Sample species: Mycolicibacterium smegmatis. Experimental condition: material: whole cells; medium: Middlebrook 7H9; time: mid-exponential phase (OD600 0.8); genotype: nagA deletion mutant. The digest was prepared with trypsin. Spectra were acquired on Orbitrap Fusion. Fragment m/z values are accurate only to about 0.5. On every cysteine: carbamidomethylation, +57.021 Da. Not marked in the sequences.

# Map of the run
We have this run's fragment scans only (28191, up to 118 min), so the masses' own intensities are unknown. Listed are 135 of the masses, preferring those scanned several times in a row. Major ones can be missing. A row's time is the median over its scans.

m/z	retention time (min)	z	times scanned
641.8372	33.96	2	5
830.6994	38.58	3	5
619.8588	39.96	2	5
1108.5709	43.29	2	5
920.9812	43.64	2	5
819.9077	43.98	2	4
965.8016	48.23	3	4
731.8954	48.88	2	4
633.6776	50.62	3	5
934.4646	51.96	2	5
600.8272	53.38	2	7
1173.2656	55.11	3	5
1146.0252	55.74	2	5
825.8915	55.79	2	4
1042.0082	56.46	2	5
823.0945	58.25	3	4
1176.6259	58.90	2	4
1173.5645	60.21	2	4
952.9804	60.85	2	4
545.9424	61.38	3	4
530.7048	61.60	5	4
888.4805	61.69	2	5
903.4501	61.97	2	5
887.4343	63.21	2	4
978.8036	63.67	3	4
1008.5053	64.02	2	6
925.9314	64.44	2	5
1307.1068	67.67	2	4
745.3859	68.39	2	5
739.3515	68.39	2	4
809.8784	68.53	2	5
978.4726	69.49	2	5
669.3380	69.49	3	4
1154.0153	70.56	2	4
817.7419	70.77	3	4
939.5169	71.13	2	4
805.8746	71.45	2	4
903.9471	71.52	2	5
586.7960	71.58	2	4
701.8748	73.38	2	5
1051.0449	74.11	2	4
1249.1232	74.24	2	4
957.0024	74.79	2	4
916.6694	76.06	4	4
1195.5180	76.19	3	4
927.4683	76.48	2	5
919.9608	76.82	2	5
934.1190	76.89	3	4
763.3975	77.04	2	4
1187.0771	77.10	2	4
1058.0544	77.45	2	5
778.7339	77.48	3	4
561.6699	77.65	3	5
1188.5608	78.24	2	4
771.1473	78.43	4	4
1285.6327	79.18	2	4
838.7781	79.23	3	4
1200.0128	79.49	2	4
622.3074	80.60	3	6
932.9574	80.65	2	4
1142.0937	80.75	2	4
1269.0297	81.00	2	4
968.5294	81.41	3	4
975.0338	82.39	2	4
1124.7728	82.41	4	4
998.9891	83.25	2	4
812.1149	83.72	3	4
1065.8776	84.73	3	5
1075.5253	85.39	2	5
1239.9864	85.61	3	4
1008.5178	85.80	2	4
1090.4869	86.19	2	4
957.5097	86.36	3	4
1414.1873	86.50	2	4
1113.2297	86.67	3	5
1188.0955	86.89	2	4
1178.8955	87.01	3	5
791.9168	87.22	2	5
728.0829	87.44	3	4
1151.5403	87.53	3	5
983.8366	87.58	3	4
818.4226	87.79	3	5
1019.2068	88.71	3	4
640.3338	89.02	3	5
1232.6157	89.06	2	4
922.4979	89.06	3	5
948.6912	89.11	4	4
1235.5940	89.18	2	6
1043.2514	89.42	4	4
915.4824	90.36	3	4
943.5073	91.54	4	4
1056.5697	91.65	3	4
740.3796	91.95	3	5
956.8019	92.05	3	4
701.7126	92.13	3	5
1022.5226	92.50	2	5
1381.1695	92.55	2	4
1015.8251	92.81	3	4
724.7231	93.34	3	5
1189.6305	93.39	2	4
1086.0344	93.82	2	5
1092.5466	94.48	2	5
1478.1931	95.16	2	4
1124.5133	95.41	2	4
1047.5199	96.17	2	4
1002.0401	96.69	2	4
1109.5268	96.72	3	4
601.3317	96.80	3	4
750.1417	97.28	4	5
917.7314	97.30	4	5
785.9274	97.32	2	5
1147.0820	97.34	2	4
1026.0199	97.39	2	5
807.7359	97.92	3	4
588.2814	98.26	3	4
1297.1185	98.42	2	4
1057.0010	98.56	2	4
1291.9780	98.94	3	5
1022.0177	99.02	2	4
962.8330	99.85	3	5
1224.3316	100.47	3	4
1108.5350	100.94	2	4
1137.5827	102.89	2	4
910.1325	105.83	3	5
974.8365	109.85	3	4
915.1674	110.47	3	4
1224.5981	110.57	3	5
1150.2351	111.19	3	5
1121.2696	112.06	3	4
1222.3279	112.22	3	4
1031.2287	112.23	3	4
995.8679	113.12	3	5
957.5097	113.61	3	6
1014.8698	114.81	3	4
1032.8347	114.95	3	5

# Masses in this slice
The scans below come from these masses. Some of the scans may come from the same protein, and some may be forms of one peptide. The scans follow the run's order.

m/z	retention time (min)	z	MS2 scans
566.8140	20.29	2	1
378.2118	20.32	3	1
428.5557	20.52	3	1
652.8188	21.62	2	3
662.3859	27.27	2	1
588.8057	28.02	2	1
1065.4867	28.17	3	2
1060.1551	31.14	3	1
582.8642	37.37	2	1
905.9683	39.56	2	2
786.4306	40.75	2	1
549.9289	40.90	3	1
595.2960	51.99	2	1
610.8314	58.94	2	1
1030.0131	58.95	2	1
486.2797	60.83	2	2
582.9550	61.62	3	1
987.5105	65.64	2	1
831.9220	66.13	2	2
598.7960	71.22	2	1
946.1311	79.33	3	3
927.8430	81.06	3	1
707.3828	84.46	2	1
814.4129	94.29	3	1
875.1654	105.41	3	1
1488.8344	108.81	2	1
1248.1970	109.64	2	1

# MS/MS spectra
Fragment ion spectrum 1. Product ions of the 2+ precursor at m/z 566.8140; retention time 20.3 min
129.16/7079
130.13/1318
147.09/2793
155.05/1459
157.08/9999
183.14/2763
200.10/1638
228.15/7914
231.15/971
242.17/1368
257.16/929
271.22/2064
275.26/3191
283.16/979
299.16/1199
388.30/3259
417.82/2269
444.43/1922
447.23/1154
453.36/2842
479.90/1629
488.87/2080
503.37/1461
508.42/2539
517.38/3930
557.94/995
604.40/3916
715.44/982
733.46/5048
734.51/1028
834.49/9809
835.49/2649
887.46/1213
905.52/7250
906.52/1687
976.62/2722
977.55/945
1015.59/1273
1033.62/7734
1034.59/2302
Fragment annotation:
a2 129.16
y1 147.09
b2 157.08
a3 200.10
b3 228.15
y2-H2O 257.16
a4 271.22
y2 275.26
b4 299.16
y3 388.30
y7²⁺ 417.82
y8-H2O²⁺ 444.43
y8²⁺ 453.36
y9-H2O²⁺ 479.90
y9²⁺ 488.87
y4 503.37
y10-H2O²⁺ 508.42
y10²⁺ 517.38
precursor-H2O²⁺ 557.94
y5 604.40
y6-H2O 715.44
y6 733.46
y6 13C 734.51
y7 834.49
y7 13C 835.49
y8-H2O 887.46
y8 905.52
y8 13C 906.52
y9 976.62
y9 13C 977.55
y10-H2O 1015.59
y10 1033.62
y10 13C 1034.59
Sequence: VGAATETDLKK (confidence 99%)
Protein: Chaperonin GroEL 1 (groEL1, A0QSS4)

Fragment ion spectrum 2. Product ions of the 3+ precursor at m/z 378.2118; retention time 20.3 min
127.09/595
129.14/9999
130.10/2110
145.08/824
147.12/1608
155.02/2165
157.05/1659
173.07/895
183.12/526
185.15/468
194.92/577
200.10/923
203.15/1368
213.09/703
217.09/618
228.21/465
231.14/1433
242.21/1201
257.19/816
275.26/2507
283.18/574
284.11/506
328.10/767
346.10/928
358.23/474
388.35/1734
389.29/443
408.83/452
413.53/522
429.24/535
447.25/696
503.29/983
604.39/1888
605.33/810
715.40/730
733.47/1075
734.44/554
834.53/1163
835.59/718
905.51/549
The same neutral mass as scan 1, in a different charge state and at about the same time. The peaks in common include scan 1's y1, y2, y3, y4, y5, y6, y7 and y8.
Fragment annotation:
a2 or y1-H2O 129.14
y1 147.12
b2 157.05
y3²⁺ 194.92
a3 200.10
b3 228.21
y2-H2O 257.19
y2 275.26
y6-H2O²⁺ 358.23
y3 388.35
y3 13C 389.29
y7-H2O²⁺ 408.83
y4 503.29
y5 604.39
y5 13C 605.33
y6-H2O 715.40
y6 733.47
y6 13C 734.44
y7 834.53
y7 13C 835.59
y8 905.51
Sequence: VGAATETDLKK (confidence 99%)
Protein: Chaperonin GroEL 1 (groEL1, A0QSS4)

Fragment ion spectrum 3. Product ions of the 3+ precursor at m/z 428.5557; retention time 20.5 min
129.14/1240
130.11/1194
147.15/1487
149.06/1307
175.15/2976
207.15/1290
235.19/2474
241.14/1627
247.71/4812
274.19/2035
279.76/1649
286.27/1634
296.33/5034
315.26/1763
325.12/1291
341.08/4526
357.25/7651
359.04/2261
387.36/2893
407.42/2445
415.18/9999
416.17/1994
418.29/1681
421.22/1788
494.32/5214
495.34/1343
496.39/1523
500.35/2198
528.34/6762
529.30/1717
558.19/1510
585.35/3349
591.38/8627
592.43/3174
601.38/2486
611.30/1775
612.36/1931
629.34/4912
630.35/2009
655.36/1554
Fragment annotation:
a1 129.14
y1 175.15
y2 274.19
y4²⁺ 279.76
b2 286.27
b5²⁺ 315.26
b3 415.18
b3 13C 416.17
y3 421.22
b4 528.34
b4 13C 529.30
y4 558.19
b5-H2O 611.30
b5 629.34
b5 13C 630.35
y5 655.36
Sequence: REELTPHM(ox)VR (confidence 99%)
Protein: Siderophore-interacting protein (MSMEI_2452, I7FBN4)

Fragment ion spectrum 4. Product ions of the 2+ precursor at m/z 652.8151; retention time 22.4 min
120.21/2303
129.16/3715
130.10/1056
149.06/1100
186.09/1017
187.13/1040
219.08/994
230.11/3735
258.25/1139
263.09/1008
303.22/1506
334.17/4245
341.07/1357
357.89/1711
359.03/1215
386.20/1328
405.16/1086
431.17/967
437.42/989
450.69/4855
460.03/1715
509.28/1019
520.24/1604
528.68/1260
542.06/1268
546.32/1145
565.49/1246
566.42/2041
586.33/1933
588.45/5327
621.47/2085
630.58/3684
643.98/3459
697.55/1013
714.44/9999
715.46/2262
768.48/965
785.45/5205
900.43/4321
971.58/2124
Fragment annotation:
immonium F 120.21
y1-H2O 129.16
b2 187.13
y2 303.22
b3 334.17
y6²⁺ 357.89
b4 405.16
y8²⁺ 450.69
b5 520.24
y4 546.32
precursor-H2O²⁺ 643.98
y6 714.44
y6 13C 715.46
y7 785.45
y8 900.43
y9 971.58
Sequence: ADFADAPAQDRK (confidence 99%)
Protein: 3'(2'),5-bisphosphonucleoside 3'(2')-phosphohydrolase (MSMEG_4977, A0R240)

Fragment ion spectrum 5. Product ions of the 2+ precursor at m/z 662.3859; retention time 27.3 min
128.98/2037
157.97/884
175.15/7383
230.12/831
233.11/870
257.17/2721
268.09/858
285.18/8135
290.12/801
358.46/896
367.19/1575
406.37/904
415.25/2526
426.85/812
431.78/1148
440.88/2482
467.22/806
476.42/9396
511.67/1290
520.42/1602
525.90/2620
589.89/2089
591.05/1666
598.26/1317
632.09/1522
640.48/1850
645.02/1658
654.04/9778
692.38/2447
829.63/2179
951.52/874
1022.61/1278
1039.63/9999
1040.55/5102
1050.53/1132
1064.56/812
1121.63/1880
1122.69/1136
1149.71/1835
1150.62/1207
Fragment annotation:
b2 128.98
y1 175.15
a3 or y2-NH3 257.17
b3-NH3 268.09
b3 285.18
b7²⁺ 367.19
y7-H2O²⁺ 406.37
y7²⁺ 415.25
b8²⁺ 440.88
b9²⁺ 476.42
y9²⁺ 520.42
b10²⁺ 525.90
y6 692.38
b9 951.52
y9-NH3 or a10 1022.61
y9 1039.63
y9 13C 1040.55
b10 1050.53
a11 1121.63
b11 1149.71
b11 13C 1150.62
Sequence: AGRPIHTFAVVR (confidence 99%)
Protein: Siderophore-interacting protein (MSMEI_2452, I7FBN4)

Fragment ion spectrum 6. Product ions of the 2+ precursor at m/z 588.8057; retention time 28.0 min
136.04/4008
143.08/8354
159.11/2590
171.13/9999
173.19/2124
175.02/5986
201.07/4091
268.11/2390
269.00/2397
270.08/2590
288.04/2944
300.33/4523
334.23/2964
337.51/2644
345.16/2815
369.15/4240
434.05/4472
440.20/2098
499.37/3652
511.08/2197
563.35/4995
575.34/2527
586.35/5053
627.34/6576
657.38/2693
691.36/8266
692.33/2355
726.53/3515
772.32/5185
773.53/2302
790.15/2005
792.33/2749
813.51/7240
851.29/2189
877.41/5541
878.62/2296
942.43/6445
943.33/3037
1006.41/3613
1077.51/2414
Fragment annotation:
a2 143.08
b2 171.13
y1 175.02
y2-H2O 270.08
y2 288.04
b3 300.33
y3 345.16
b4-H2O 369.15
y5 563.35
a7 657.38
y6 691.36
y6 13C 692.33
y7 790.15
y8 877.41
y9 1006.41
y10 1077.51
Sequence: VAESVQAM(ox)GLR (confidence 99%)
Protein: Lipoyl synthase (lipA, A0R075)

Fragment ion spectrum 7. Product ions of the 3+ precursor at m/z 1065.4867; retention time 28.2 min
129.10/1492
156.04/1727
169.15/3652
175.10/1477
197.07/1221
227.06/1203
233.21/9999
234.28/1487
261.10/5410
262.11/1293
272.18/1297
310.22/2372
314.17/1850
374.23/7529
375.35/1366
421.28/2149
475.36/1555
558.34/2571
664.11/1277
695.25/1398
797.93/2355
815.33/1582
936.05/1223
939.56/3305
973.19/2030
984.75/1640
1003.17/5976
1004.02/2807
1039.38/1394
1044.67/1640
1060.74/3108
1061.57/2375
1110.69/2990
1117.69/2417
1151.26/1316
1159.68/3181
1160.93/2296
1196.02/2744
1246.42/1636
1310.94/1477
Fragment annotation:
y1 156.04
y2 227.06
a2 233.21
b2 261.10
b3 374.23
b3 13C 375.35
y4 421.28
b4 475.36
y5 or b5-H2O 558.34
y6 695.25
y18²⁺ 1003.17
y19²⁺ 1060.74
y21²⁺ 1159.68
Sequence: M(ox)ILTTETAVVDKPADEDEHGHGHHHGHAH (confidence 90%)
Protein: Chaperonin GroEL 1 (groEL1, A0QSS4)

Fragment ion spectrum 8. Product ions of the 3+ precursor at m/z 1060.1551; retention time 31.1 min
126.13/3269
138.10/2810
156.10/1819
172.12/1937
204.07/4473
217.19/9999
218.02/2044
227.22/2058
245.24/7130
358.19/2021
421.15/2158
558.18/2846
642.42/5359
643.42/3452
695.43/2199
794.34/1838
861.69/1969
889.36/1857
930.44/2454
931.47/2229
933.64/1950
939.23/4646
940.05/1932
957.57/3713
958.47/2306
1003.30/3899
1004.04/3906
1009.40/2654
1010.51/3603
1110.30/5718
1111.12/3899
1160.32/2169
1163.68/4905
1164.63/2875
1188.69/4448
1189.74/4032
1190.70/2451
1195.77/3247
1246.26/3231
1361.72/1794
Relative to scan 7, this peptide measures about 15.99 Da lighter. Shared peaks include that scan's y1, y4, y6 and y18²⁺. Shifted by that mass: scan 7's b2 to 245.24, b3 to 358.19.
Fragment annotation:
y1-H2O 138.10
y1 156.10
a2 217.19
y2 or b2-H2O 227.22
b2 245.24
b3 358.19
y4 421.15
y5 558.18
y6 695.43
y8 889.36
y17²⁺ or b26³⁺ 939.23
y18²⁺ 1003.30
y20²⁺ 1110.30
Sequence: MILTTETAVVDKPADEDEHGHGHHHGHAH (confidence 90%)
Protein: Chaperonin GroEL 1 (groEL1, A0QSS4)

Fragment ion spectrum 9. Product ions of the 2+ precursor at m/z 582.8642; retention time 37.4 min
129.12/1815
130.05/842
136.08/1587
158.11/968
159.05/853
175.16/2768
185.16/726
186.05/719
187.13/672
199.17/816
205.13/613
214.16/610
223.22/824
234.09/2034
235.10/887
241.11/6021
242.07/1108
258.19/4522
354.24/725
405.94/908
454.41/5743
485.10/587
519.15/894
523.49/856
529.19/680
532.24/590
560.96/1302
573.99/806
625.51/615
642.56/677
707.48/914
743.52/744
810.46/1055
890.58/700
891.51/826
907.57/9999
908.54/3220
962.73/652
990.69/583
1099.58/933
Fragment annotation:
y1-NH3 158.11
y1 175.16
b2-NH3 241.11
b2 258.19
b7²⁺ 354.24
y8²⁺ 405.94
y9²⁺ 454.41
y10²⁺ 532.24
precursor-H2O²⁺ 573.99
y6-NH3 625.51
y6 642.56
b7 707.48
y8 810.46
y9-NH3 890.58
b9 891.51
y9 907.57
y9 13C 908.54
a10 962.73
b10 990.69
Sequence: TRPPAIALAVR (confidence 99%)
Protein: 3'(2'),5-bisphosphonucleoside 3'(2')-phosphohydrolase (MSMEG_4977, A0R240)

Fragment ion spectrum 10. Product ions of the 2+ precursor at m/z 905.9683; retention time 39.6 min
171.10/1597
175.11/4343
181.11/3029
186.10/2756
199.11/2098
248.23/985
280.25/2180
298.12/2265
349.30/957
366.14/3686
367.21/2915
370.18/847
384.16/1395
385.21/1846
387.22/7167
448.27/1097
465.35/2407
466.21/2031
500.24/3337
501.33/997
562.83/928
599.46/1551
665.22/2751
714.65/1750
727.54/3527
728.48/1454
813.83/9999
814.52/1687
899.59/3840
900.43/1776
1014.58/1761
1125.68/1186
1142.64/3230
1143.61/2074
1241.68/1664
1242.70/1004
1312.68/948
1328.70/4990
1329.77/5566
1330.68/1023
Fragment annotation:
y1 175.11
b2 186.10
b4-H2O 366.14
y3-NH3 370.18
b4 384.16
y3 387.22
b5-H2O 465.35
y4 500.24
y4 13C 501.33
y10-H2O²⁺ 562.83
y5 599.46
y13²⁺ 714.65
y6 727.54
y6 13C 728.48
y15²⁺ 813.83
y8 899.59
y8 13C 900.43
y9 1014.58
y10-NH3 1125.68
y10 1142.64
y10 13C 1143.61
y11 1241.68
y11 13C 1242.70
y12 1328.70
Sequence: ANPTVSVQDGDKVLPDR (confidence 99%)
Protein: Nitroreductase (MSMEG_2027, A0QU01)

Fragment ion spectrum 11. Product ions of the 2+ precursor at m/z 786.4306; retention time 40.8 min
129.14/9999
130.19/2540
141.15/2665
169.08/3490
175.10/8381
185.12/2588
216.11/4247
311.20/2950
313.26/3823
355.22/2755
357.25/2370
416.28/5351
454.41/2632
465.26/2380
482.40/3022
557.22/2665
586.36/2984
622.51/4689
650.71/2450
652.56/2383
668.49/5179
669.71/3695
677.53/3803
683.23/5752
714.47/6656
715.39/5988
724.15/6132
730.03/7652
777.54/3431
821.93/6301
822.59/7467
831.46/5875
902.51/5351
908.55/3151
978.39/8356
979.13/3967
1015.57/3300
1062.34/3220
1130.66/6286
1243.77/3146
Fragment annotation:
y1 175.10
b3-H2O 311.20
y3 416.28
b5 557.22
y10²⁺ 622.51
y5 668.49
y12²⁺ 730.03
precursor-H2O²⁺ 777.54
y6 831.46
y7 902.51
y8 1015.57
y9 1130.66
y10 1243.77
Sequence: ISQLDLAYHDIKR (confidence 99%)
Protein: Pup--protein ligase (pafA, A0QZ42)

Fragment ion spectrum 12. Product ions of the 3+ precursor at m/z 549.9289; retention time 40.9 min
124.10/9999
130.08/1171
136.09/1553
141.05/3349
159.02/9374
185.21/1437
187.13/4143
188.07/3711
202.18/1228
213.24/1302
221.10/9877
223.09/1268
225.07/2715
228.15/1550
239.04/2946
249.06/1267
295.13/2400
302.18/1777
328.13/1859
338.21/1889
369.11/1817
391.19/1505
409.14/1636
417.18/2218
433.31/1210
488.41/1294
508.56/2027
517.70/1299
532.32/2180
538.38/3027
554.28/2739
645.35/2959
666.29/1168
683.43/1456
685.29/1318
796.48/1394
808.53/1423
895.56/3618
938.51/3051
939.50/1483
Fragment annotation:
a2 159.02
b2 187.13
b3 302.18
b8²⁺ 391.19
y3 417.18
y9²⁺ 538.38
y4 554.28
y5-NH3 666.29
y5 683.43
y6 796.48
y8 938.51
y8 13C 939.50
Sequence: DADAAEHAAIEHLER (confidence 99%)
Protein: GntR family transcriptional regulator (MSMEI_3867, I7FFX7)

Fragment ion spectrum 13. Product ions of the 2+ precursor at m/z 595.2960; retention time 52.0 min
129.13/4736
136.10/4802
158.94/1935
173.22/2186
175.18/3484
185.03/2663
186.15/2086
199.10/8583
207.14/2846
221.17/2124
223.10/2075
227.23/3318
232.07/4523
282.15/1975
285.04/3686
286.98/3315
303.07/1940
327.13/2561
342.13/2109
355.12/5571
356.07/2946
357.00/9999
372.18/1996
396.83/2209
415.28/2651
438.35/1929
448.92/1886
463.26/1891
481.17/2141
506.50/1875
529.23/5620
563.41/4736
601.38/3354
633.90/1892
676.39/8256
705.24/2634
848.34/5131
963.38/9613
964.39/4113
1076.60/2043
Fragment annotation:
y1 175.18
a2 199.10
b2 227.23
y2 232.07
b3 342.13
y5 529.23
y6 676.39
y8 848.34
y9 963.38
y9 13C 964.39
y10 1076.60
Sequence: ILDGDFPAEGR (confidence 99%)
Protein: GntR family transcriptional regulator (MSMEI_3867, I7FFX7)

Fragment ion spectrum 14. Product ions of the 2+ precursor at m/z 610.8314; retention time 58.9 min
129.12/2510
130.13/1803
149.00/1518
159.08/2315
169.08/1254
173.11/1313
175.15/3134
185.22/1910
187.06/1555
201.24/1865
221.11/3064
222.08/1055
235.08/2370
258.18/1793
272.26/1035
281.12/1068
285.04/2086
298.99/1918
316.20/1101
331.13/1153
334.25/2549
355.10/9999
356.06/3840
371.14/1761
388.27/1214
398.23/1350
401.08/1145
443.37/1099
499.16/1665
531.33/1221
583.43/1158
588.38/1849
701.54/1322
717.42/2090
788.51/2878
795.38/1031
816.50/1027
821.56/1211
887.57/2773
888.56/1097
Fragment annotation:
y1-H2O 129.12
b2 235.08
b3-H2O 316.20
b3 334.25
y3 388.27
y5 588.38
y6 701.54
y7 788.51
y8 887.57
y8 13C 888.56
Sequence: M(ox)SVVSIAEQLK (confidence 99%)
Protein: GntR family transcriptional regulator (MSMEI_3867, I7FFX7)

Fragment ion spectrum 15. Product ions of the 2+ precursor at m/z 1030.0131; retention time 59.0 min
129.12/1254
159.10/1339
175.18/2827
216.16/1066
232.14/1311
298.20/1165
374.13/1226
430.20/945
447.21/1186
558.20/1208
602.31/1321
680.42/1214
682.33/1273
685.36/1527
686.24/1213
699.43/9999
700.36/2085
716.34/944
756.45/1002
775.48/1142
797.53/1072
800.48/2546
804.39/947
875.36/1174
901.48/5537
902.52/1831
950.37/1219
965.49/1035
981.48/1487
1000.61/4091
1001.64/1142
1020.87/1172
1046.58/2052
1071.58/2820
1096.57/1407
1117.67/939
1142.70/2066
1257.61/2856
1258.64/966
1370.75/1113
Fragment annotation:
y1 175.18
b3-H2O 298.20
y5 602.31
y6-NH3 682.33
y6 699.43
y6 13C 700.36
y7 800.48
y8 901.48
y8 13C 902.52
y9 1000.61
y9 13C 1001.64
precursor-H2O²⁺ 1020.87
y10 1071.58
y11 1142.70
y12 1257.61
y12 13C 1258.64
y13 1370.75
Sequence: ITTDEEIDAAVTTPPQTTR (confidence 99%)
Protein: Pup--protein ligase (pafA, A0QZ42)

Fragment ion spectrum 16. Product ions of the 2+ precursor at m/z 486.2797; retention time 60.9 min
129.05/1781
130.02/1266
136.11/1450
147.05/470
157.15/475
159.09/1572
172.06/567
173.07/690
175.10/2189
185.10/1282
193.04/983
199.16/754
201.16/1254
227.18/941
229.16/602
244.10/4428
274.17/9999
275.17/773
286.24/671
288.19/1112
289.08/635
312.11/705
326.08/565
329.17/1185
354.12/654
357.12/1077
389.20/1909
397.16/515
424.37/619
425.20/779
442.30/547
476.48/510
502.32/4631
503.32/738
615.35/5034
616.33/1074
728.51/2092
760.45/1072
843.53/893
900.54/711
Fragment annotation:
b2 129.05
y1-H2O 157.15
y1 175.10
b3 244.10
y2 274.17
a4 329.17
b4 357.12
y3 389.20
y4 502.32
y4 13C 503.32
y5 615.35
y5 13C 616.33
y6 728.51
y7 843.53
y8 900.54
Sequence: AGDLLLDVR (confidence 99%)
Protein: 3'(2'),5-bisphosphonucleoside 3'(2')-phosphohydrolase (MSMEG_4977, A0R240)

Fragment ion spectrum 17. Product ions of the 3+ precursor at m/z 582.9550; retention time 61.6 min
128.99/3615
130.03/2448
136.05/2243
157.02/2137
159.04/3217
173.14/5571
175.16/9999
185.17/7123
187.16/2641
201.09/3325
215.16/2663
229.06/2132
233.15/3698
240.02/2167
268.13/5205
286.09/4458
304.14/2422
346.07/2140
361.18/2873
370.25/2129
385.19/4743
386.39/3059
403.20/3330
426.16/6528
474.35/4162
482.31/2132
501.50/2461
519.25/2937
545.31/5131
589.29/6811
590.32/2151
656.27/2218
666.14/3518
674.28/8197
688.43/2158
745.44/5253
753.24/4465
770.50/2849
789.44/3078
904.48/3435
Fragment annotation:
y1-H2O 157.02
y1 175.16
b3-H2O 286.09
b3 304.14
y3 361.18
b4-H2O 385.19
b4 403.20
y4 474.35
y5 545.31
y6-H2O 656.27
y6 674.28
y7 745.44
Sequence: DSTVIVDGGGTAEAIADR (confidence 90%)
Protein: Chaperonin GroEL 1 (groEL1, A0QSS4)

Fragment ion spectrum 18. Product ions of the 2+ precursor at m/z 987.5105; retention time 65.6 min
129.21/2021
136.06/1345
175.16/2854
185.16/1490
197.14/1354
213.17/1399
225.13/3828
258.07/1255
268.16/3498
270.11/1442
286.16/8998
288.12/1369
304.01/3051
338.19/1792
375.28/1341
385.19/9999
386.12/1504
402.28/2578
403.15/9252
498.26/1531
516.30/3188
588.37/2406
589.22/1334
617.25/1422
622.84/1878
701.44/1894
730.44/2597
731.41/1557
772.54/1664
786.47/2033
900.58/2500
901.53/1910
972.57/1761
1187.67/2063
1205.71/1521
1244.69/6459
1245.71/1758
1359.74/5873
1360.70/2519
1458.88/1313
Against scan 17, this peptide measures about 227.16 Da heavier. Recurring here: that scan's b3 and b4. Moved by the same mass: scan 17's y1 to 402.28 (y3 here), y3 to 588.37 (y5 here), y4 to 701.44 (y6 here), y5 to 772.54 (y7 here), y7 to 972.57 (y9 here).
Fragment annotation:
y1-H2O 129.21
a2 175.16
b2-H2O 185.16
b3-H2O 286.16
b3 304.01
a4 375.28
b4-H2O 385.19
b4-H2O 13C 386.12
y3 402.28
b4 403.15
b5-H2O 498.26
b5 516.30
y5 588.37
y13²⁺ 622.84
y6 701.44
b7 730.44
b7 13C 731.41
y7 772.54
y16²⁺ 786.47
y9 972.57
y12 1187.67
y13 1244.69
y13 13C 1245.71
y14 1359.74
y14 13C 1360.70
y15 1458.88
Sequence: DSTVIVDGGGTAEAIADRVK (confidence 99%)
Protein: Chaperonin GroEL 1 (groEL1, A0QSS4)

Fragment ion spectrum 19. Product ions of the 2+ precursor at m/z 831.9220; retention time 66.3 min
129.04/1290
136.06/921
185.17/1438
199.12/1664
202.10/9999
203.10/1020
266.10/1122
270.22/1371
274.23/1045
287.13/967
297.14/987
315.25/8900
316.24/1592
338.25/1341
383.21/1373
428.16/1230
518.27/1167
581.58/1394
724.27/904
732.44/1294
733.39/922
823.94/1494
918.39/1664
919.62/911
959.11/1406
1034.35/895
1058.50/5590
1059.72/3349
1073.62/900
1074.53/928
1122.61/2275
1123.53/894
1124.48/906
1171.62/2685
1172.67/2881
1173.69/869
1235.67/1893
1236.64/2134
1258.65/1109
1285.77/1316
Fragment annotation:
b2-NH3 185.17
b2 202.10
y2 274.23
a3 287.13
b3-H2O 297.14
b3 315.25
b4 428.16
y4 518.27
y6 732.44
y8 918.39
y10 1122.61
y10 13C 1123.53
y11 1235.67
Sequence: SNLILGM(ox)GETIDEVR (confidence 99%)
Protein: Lipoyl synthase (lipA, A0R075)

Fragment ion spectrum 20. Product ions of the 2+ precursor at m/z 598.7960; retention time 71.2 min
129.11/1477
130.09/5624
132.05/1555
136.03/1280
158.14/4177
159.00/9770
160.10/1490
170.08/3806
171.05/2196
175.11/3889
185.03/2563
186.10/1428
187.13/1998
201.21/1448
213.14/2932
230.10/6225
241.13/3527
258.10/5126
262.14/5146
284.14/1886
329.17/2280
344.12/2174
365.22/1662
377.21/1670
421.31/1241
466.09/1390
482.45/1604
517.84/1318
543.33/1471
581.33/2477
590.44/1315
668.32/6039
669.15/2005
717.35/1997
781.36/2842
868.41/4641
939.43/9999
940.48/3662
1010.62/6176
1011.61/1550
Fragment annotation:
immonium Y 136.03
y1 175.11
a2 230.10
b2 258.10
b3 329.17
y2-NH3 344.12
y4 581.33
y5 668.32
y5 13C 669.15
y6 781.36
y7 868.41
y8 939.43
y8 13C 940.48
y9 1010.62
y9 13C 1011.61
Sequence: WAASISGYWR (confidence 99%)
Protein: Siderophore-interacting protein (MSMEI_2452, I7FBN4)

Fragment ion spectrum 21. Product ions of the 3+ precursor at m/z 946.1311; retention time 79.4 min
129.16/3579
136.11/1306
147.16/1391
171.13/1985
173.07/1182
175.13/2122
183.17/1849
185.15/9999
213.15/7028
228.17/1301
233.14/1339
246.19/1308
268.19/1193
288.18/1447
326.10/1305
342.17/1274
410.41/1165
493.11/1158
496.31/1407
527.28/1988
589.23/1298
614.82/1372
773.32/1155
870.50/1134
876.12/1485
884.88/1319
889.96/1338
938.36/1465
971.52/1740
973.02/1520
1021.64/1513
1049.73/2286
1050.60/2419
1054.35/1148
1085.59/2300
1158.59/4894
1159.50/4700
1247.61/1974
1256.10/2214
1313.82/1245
Fragment annotation:
y1-H2O 129.16
immonium Y 136.11
y1 147.16
a2 185.15
b2 213.15
y2-H2O 228.17
y2 246.19
b3 326.10
y4 496.31
y20²⁺ 1049.73
y10 1158.59
y25²⁺ 1256.10
Sequence: LVLGGNNAGSGTGFGTFKPSEFSDSYVK (confidence 90%)
Protein: Siderophore-interacting protein (MSMEI_2452, I7FBN4)

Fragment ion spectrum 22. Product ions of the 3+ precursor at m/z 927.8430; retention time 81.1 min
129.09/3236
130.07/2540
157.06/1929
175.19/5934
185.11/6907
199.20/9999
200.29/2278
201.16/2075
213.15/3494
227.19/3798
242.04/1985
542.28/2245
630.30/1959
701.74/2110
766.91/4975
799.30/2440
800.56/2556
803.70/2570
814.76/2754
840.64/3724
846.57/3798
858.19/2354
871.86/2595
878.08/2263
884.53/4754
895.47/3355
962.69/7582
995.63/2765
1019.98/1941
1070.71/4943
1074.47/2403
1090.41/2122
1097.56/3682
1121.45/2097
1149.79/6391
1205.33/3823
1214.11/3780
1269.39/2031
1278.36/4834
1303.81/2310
Fragment annotation:
y1-H2O 129.09
a2 199.20
b2 227.19
y14²⁺ or y22³⁺ 766.91
y16²⁺ 884.53
y18²⁺ 962.69
y19²⁺ or b19-H2O²⁺ 1019.98
y20²⁺ 1070.71
y21²⁺ 1121.45
y22²⁺ 1149.79
y23²⁺ 1214.11
y24-H2O²⁺ 1269.39
y24²⁺ 1278.36
y12 1303.81
Sequence: ILEQGTTDGVHVLDRPIVLFTTTGAK (confidence 90%)
Protein: Nitroreductase (MSMEG_2027, A0QU01)

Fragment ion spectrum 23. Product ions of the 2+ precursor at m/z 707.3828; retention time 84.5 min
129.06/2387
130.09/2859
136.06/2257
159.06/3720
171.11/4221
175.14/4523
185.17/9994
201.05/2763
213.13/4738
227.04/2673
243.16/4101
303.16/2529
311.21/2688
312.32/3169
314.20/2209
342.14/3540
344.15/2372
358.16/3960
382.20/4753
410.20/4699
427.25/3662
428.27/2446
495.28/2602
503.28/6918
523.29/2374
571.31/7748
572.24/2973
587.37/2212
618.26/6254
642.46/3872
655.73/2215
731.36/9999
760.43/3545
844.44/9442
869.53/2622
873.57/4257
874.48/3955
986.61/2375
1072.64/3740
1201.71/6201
Fragment annotation:
y1 175.14
a2 185.17
b2 213.13
y2 303.16
a3 314.20
b3 342.14
y4 503.28
y5 618.26
y6 731.36
y7 844.44
y9 1072.64
y10 1201.71
Sequence: VLEDLLIDAEQR (confidence 99%)
Protein: Pup--protein ligase (pafA, A0QZ42)

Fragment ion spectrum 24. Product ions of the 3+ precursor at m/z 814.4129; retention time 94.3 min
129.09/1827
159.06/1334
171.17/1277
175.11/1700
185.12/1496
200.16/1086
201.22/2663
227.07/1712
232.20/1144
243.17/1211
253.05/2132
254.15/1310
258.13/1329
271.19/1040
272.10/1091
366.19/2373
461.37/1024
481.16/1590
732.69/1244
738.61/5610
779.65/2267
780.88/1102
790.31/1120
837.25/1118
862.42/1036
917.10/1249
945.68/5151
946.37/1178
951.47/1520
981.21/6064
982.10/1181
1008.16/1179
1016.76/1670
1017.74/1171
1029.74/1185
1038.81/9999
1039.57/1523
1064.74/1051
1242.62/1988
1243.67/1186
Fragment annotation:
y1 175.11
a2 201.22
y2 272.10
b3 366.19
b4 481.16
y19³⁺ 738.61
y13²⁺ 779.65
y14²⁺ 837.25
y15²⁺ 917.10
y16²⁺ 945.68
y17²⁺ 981.21
y8 1016.76
y8 13C 1017.74
y18-H2O²⁺ 1029.74
y18²⁺ 1038.81
Sequence: DLHDAGCDIITITQYLRPSPR (confidence 90%)
Protein: Lipoyl synthase (lipA, A0R075)

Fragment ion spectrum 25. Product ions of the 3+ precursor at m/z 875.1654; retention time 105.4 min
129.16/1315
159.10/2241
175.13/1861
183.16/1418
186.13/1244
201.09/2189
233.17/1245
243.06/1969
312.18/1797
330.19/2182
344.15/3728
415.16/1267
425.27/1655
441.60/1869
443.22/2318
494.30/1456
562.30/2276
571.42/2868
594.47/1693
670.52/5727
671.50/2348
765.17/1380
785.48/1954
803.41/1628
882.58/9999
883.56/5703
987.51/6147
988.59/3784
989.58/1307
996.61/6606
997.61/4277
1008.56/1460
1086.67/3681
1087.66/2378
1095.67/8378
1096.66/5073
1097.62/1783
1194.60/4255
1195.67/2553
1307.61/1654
Fragment annotation:
y1 175.13
b2-NH3 183.16
y3²⁺ 201.09
b3-NH3 330.19
b4-NH3 443.22
b9²⁺ 494.30
y5 571.42
b11²⁺ 594.47
y6 670.52
y6 13C 671.50
b15²⁺ 765.17
y7 785.48
b7 803.41
y8 882.58
y8 13C 883.56
b9 987.51
b9 13C 988.59
y9 996.61
y9 13C 997.61
b10 1086.67
b10 13C 1087.66
y10 1095.67
y10 13C 1096.66
y11 1194.60
y11 13C 1195.67
Sequence: KAFLDDLAIVTGGQVVNPDVGLLLR (confidence 99%)
Protein: Chaperonin GroEL 1 (groEL1, A0QSS4)

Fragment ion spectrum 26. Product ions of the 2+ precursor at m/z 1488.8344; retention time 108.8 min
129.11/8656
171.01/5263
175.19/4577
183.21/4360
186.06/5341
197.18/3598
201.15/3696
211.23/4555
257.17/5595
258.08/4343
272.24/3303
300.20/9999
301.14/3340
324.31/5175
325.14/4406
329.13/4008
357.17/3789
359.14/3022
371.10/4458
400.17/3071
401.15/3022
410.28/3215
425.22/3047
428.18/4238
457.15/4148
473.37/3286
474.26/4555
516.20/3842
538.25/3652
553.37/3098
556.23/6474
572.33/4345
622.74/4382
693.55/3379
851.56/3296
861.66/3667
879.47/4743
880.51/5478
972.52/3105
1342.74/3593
Fragment annotation:
b2 171.01
y1 175.19
a3 272.24
b3 300.20
y3 359.14
b4 371.10
a5 400.17
b5 428.18
y4 473.37
b6-H2O 538.25
b6 556.23
y5 572.33
b9 879.47
y9 972.52
y13 1342.74
Sequence: VAEAGKPLLIVAEDVEGEALSTLVVNAIR (confidence 90%)
Protein: Chaperonin GroEL 1 (groEL1, A0QSS4)

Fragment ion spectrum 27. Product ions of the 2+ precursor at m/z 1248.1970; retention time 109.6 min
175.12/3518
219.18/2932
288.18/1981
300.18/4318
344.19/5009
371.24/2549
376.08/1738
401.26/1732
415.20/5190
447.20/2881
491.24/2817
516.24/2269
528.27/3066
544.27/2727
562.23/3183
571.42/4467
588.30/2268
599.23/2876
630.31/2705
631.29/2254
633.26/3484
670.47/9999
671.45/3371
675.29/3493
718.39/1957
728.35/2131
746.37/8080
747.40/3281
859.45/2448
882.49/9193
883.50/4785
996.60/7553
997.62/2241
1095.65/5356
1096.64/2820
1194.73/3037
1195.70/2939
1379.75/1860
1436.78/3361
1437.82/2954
Relative to scan 25, this peptide measures about 128.09 Da lighter. Shared peaks include scan 25's y1, y5, y6, y8, y9, y10 and y11. Shifted by that mass: scan 25's b7 to 675.29 (b6 here), b9 to 859.45 (b8 here).
Fragment annotation:
y1 175.12
b2 219.18
y2 288.18
y3 401.26
b4 447.20
b5-H2O 544.27
b5 562.23
y5 571.42
y6 670.47
y6 13C 671.45
b6 675.29
a7 718.39
b7-H2O 728.35
b7 746.37
b7 13C 747.40
b8 859.45
y8 882.49
y8 13C 883.50
y9 996.60
y9 13C 997.62
y10 1095.65
y10 13C 1096.64
y11 1194.73
y13 1379.75
y14 1436.78
y14 13C 1437.82
Sequence: AFLDDLAIVTGGQVVNPDVGLLLR (confidence 99%)
Protein: Chaperonin GroEL 1 (groEL1, A0QSS4)

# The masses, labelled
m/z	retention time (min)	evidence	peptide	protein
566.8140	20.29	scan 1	VGAATETDLKK	groEL1
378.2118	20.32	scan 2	VGAATETDLKK	groEL1
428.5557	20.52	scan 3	REELTPHM(ox)VR	Siderophore-interacting protein (I7FBN4)
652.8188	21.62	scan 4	ADFADAPAQDRK	3'(2'),5-bisphosphonucleoside 3'(2')-phosphohydrolase (A0R240)
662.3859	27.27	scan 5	AGRPIHTFAVVR	Siderophore-interacting protein (I7FBN4)
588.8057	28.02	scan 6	VAESVQAM(ox)GLR	lipA
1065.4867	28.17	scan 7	M(ox)ILTTETAVVDKPADEDEHGHGHHHGHAH	groEL1
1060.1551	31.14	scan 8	MILTTETAVVDKPADEDEHGHGHHHGHAH	groEL1
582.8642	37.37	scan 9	TRPPAIALAVR	3'(2'),5-bisphosphonucleoside 3'(2')-phosphohydrolase (A0R240)
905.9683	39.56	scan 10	ANPTVSVQDGDKVLPDR	Nitroreductase (A0QU01)
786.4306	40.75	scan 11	ISQLDLAYHDIKR	pafA
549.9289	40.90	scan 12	DADAAEHAAIEHLER	GntR family transcriptional regulator (I7FFX7)
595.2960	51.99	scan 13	ILDGDFPAEGR	GntR family transcriptional regulator (I7FFX7)
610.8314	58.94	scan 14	M(ox)SVVSIAEQLK	GntR family transcriptional regulator (I7FFX7)
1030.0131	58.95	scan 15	ITTDEEIDAAVTTPPQTTR	pafA
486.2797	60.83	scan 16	AGDLLLDVR	3'(2'),5-bisphosphonucleoside 3'(2')-phosphohydrolase (A0R240)
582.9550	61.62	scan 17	DSTVIVDGGGTAEAIADR	groEL1
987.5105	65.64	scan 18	DSTVIVDGGGTAEAIADRVK	groEL1
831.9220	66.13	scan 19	SNLILGM(ox)GETIDEVR	lipA
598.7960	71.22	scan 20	WAASISGYWR	Siderophore-interacting protein (I7FBN4)
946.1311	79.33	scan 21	LVLGGNNAGSGTGFGTFKPSEFSDSYVK	Siderophore-interacting protein (I7FBN4)
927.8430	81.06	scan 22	ILEQGTTDGVHVLDRPIVLFTTTGAK	Nitroreductase (A0QU01)
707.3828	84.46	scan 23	VLEDLLIDAEQR	pafA
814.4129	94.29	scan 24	DLHDAGCDIITITQYLRPSPR	lipA
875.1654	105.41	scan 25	KAFLDDLAIVTGGQVVNPDVGLLLR	groEL1
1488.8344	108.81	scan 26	VAEAGKPLLIVAEDVEGEALSTLVVNAIR	groEL1
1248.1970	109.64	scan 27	AFLDDLAIVTGGQVVNPDVGLLLR	groEL1

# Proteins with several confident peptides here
- Scans 1, 2, 7, 8, 17, 18, 25, 26 and 27: 7 peptides of Chaperonin GroEL 1 (groEL1, A0QSS4). These scans cover residues 238-266, 284-308, 326-345, 379-389 and 512-540 of its 540 residues.
- Scans 3, 5, 20 and 21: 4 peptides of Siderophore-interacting protein (MSMEI_2452, I7FBN4). These scans cover residues 2-51 and 257-266 of its 290 residues.
- Scans 4, 9 and 16: 3 peptides of 3'(2'),5-bisphosphonucleoside 3'(2')-phosphohydrolase (MSMEG_4977, A0R240). These scans cover residues 14-34 and 143-153 of its 243 residues.
- Scans 6, 19 and 24: 3 peptides of Lipoyl synthase (lipA, A0R075). These scans cover residues 106-116, 216-230 and 235-255 of its 314 residues.
- Scans 10 and 22: 2 peptides of Nitroreductase (MSMEG_2027, A0QU01). These scans cover residues 19-44 and 83-99 of its 140 residues.
- Scans 11, 15 and 23: 3 peptides of Pup--protein ligase (pafA, A0QZ42). These scans cover residues 85-96, 350-362 and 379-397 of its 452 residues.
- Scans 12, 13 and 14: 3 peptides of GntR family transcriptional regulator (MSMEI_3867, I7FFX7). These scans cover residues 24-45 and 192-206 of its 290 residues.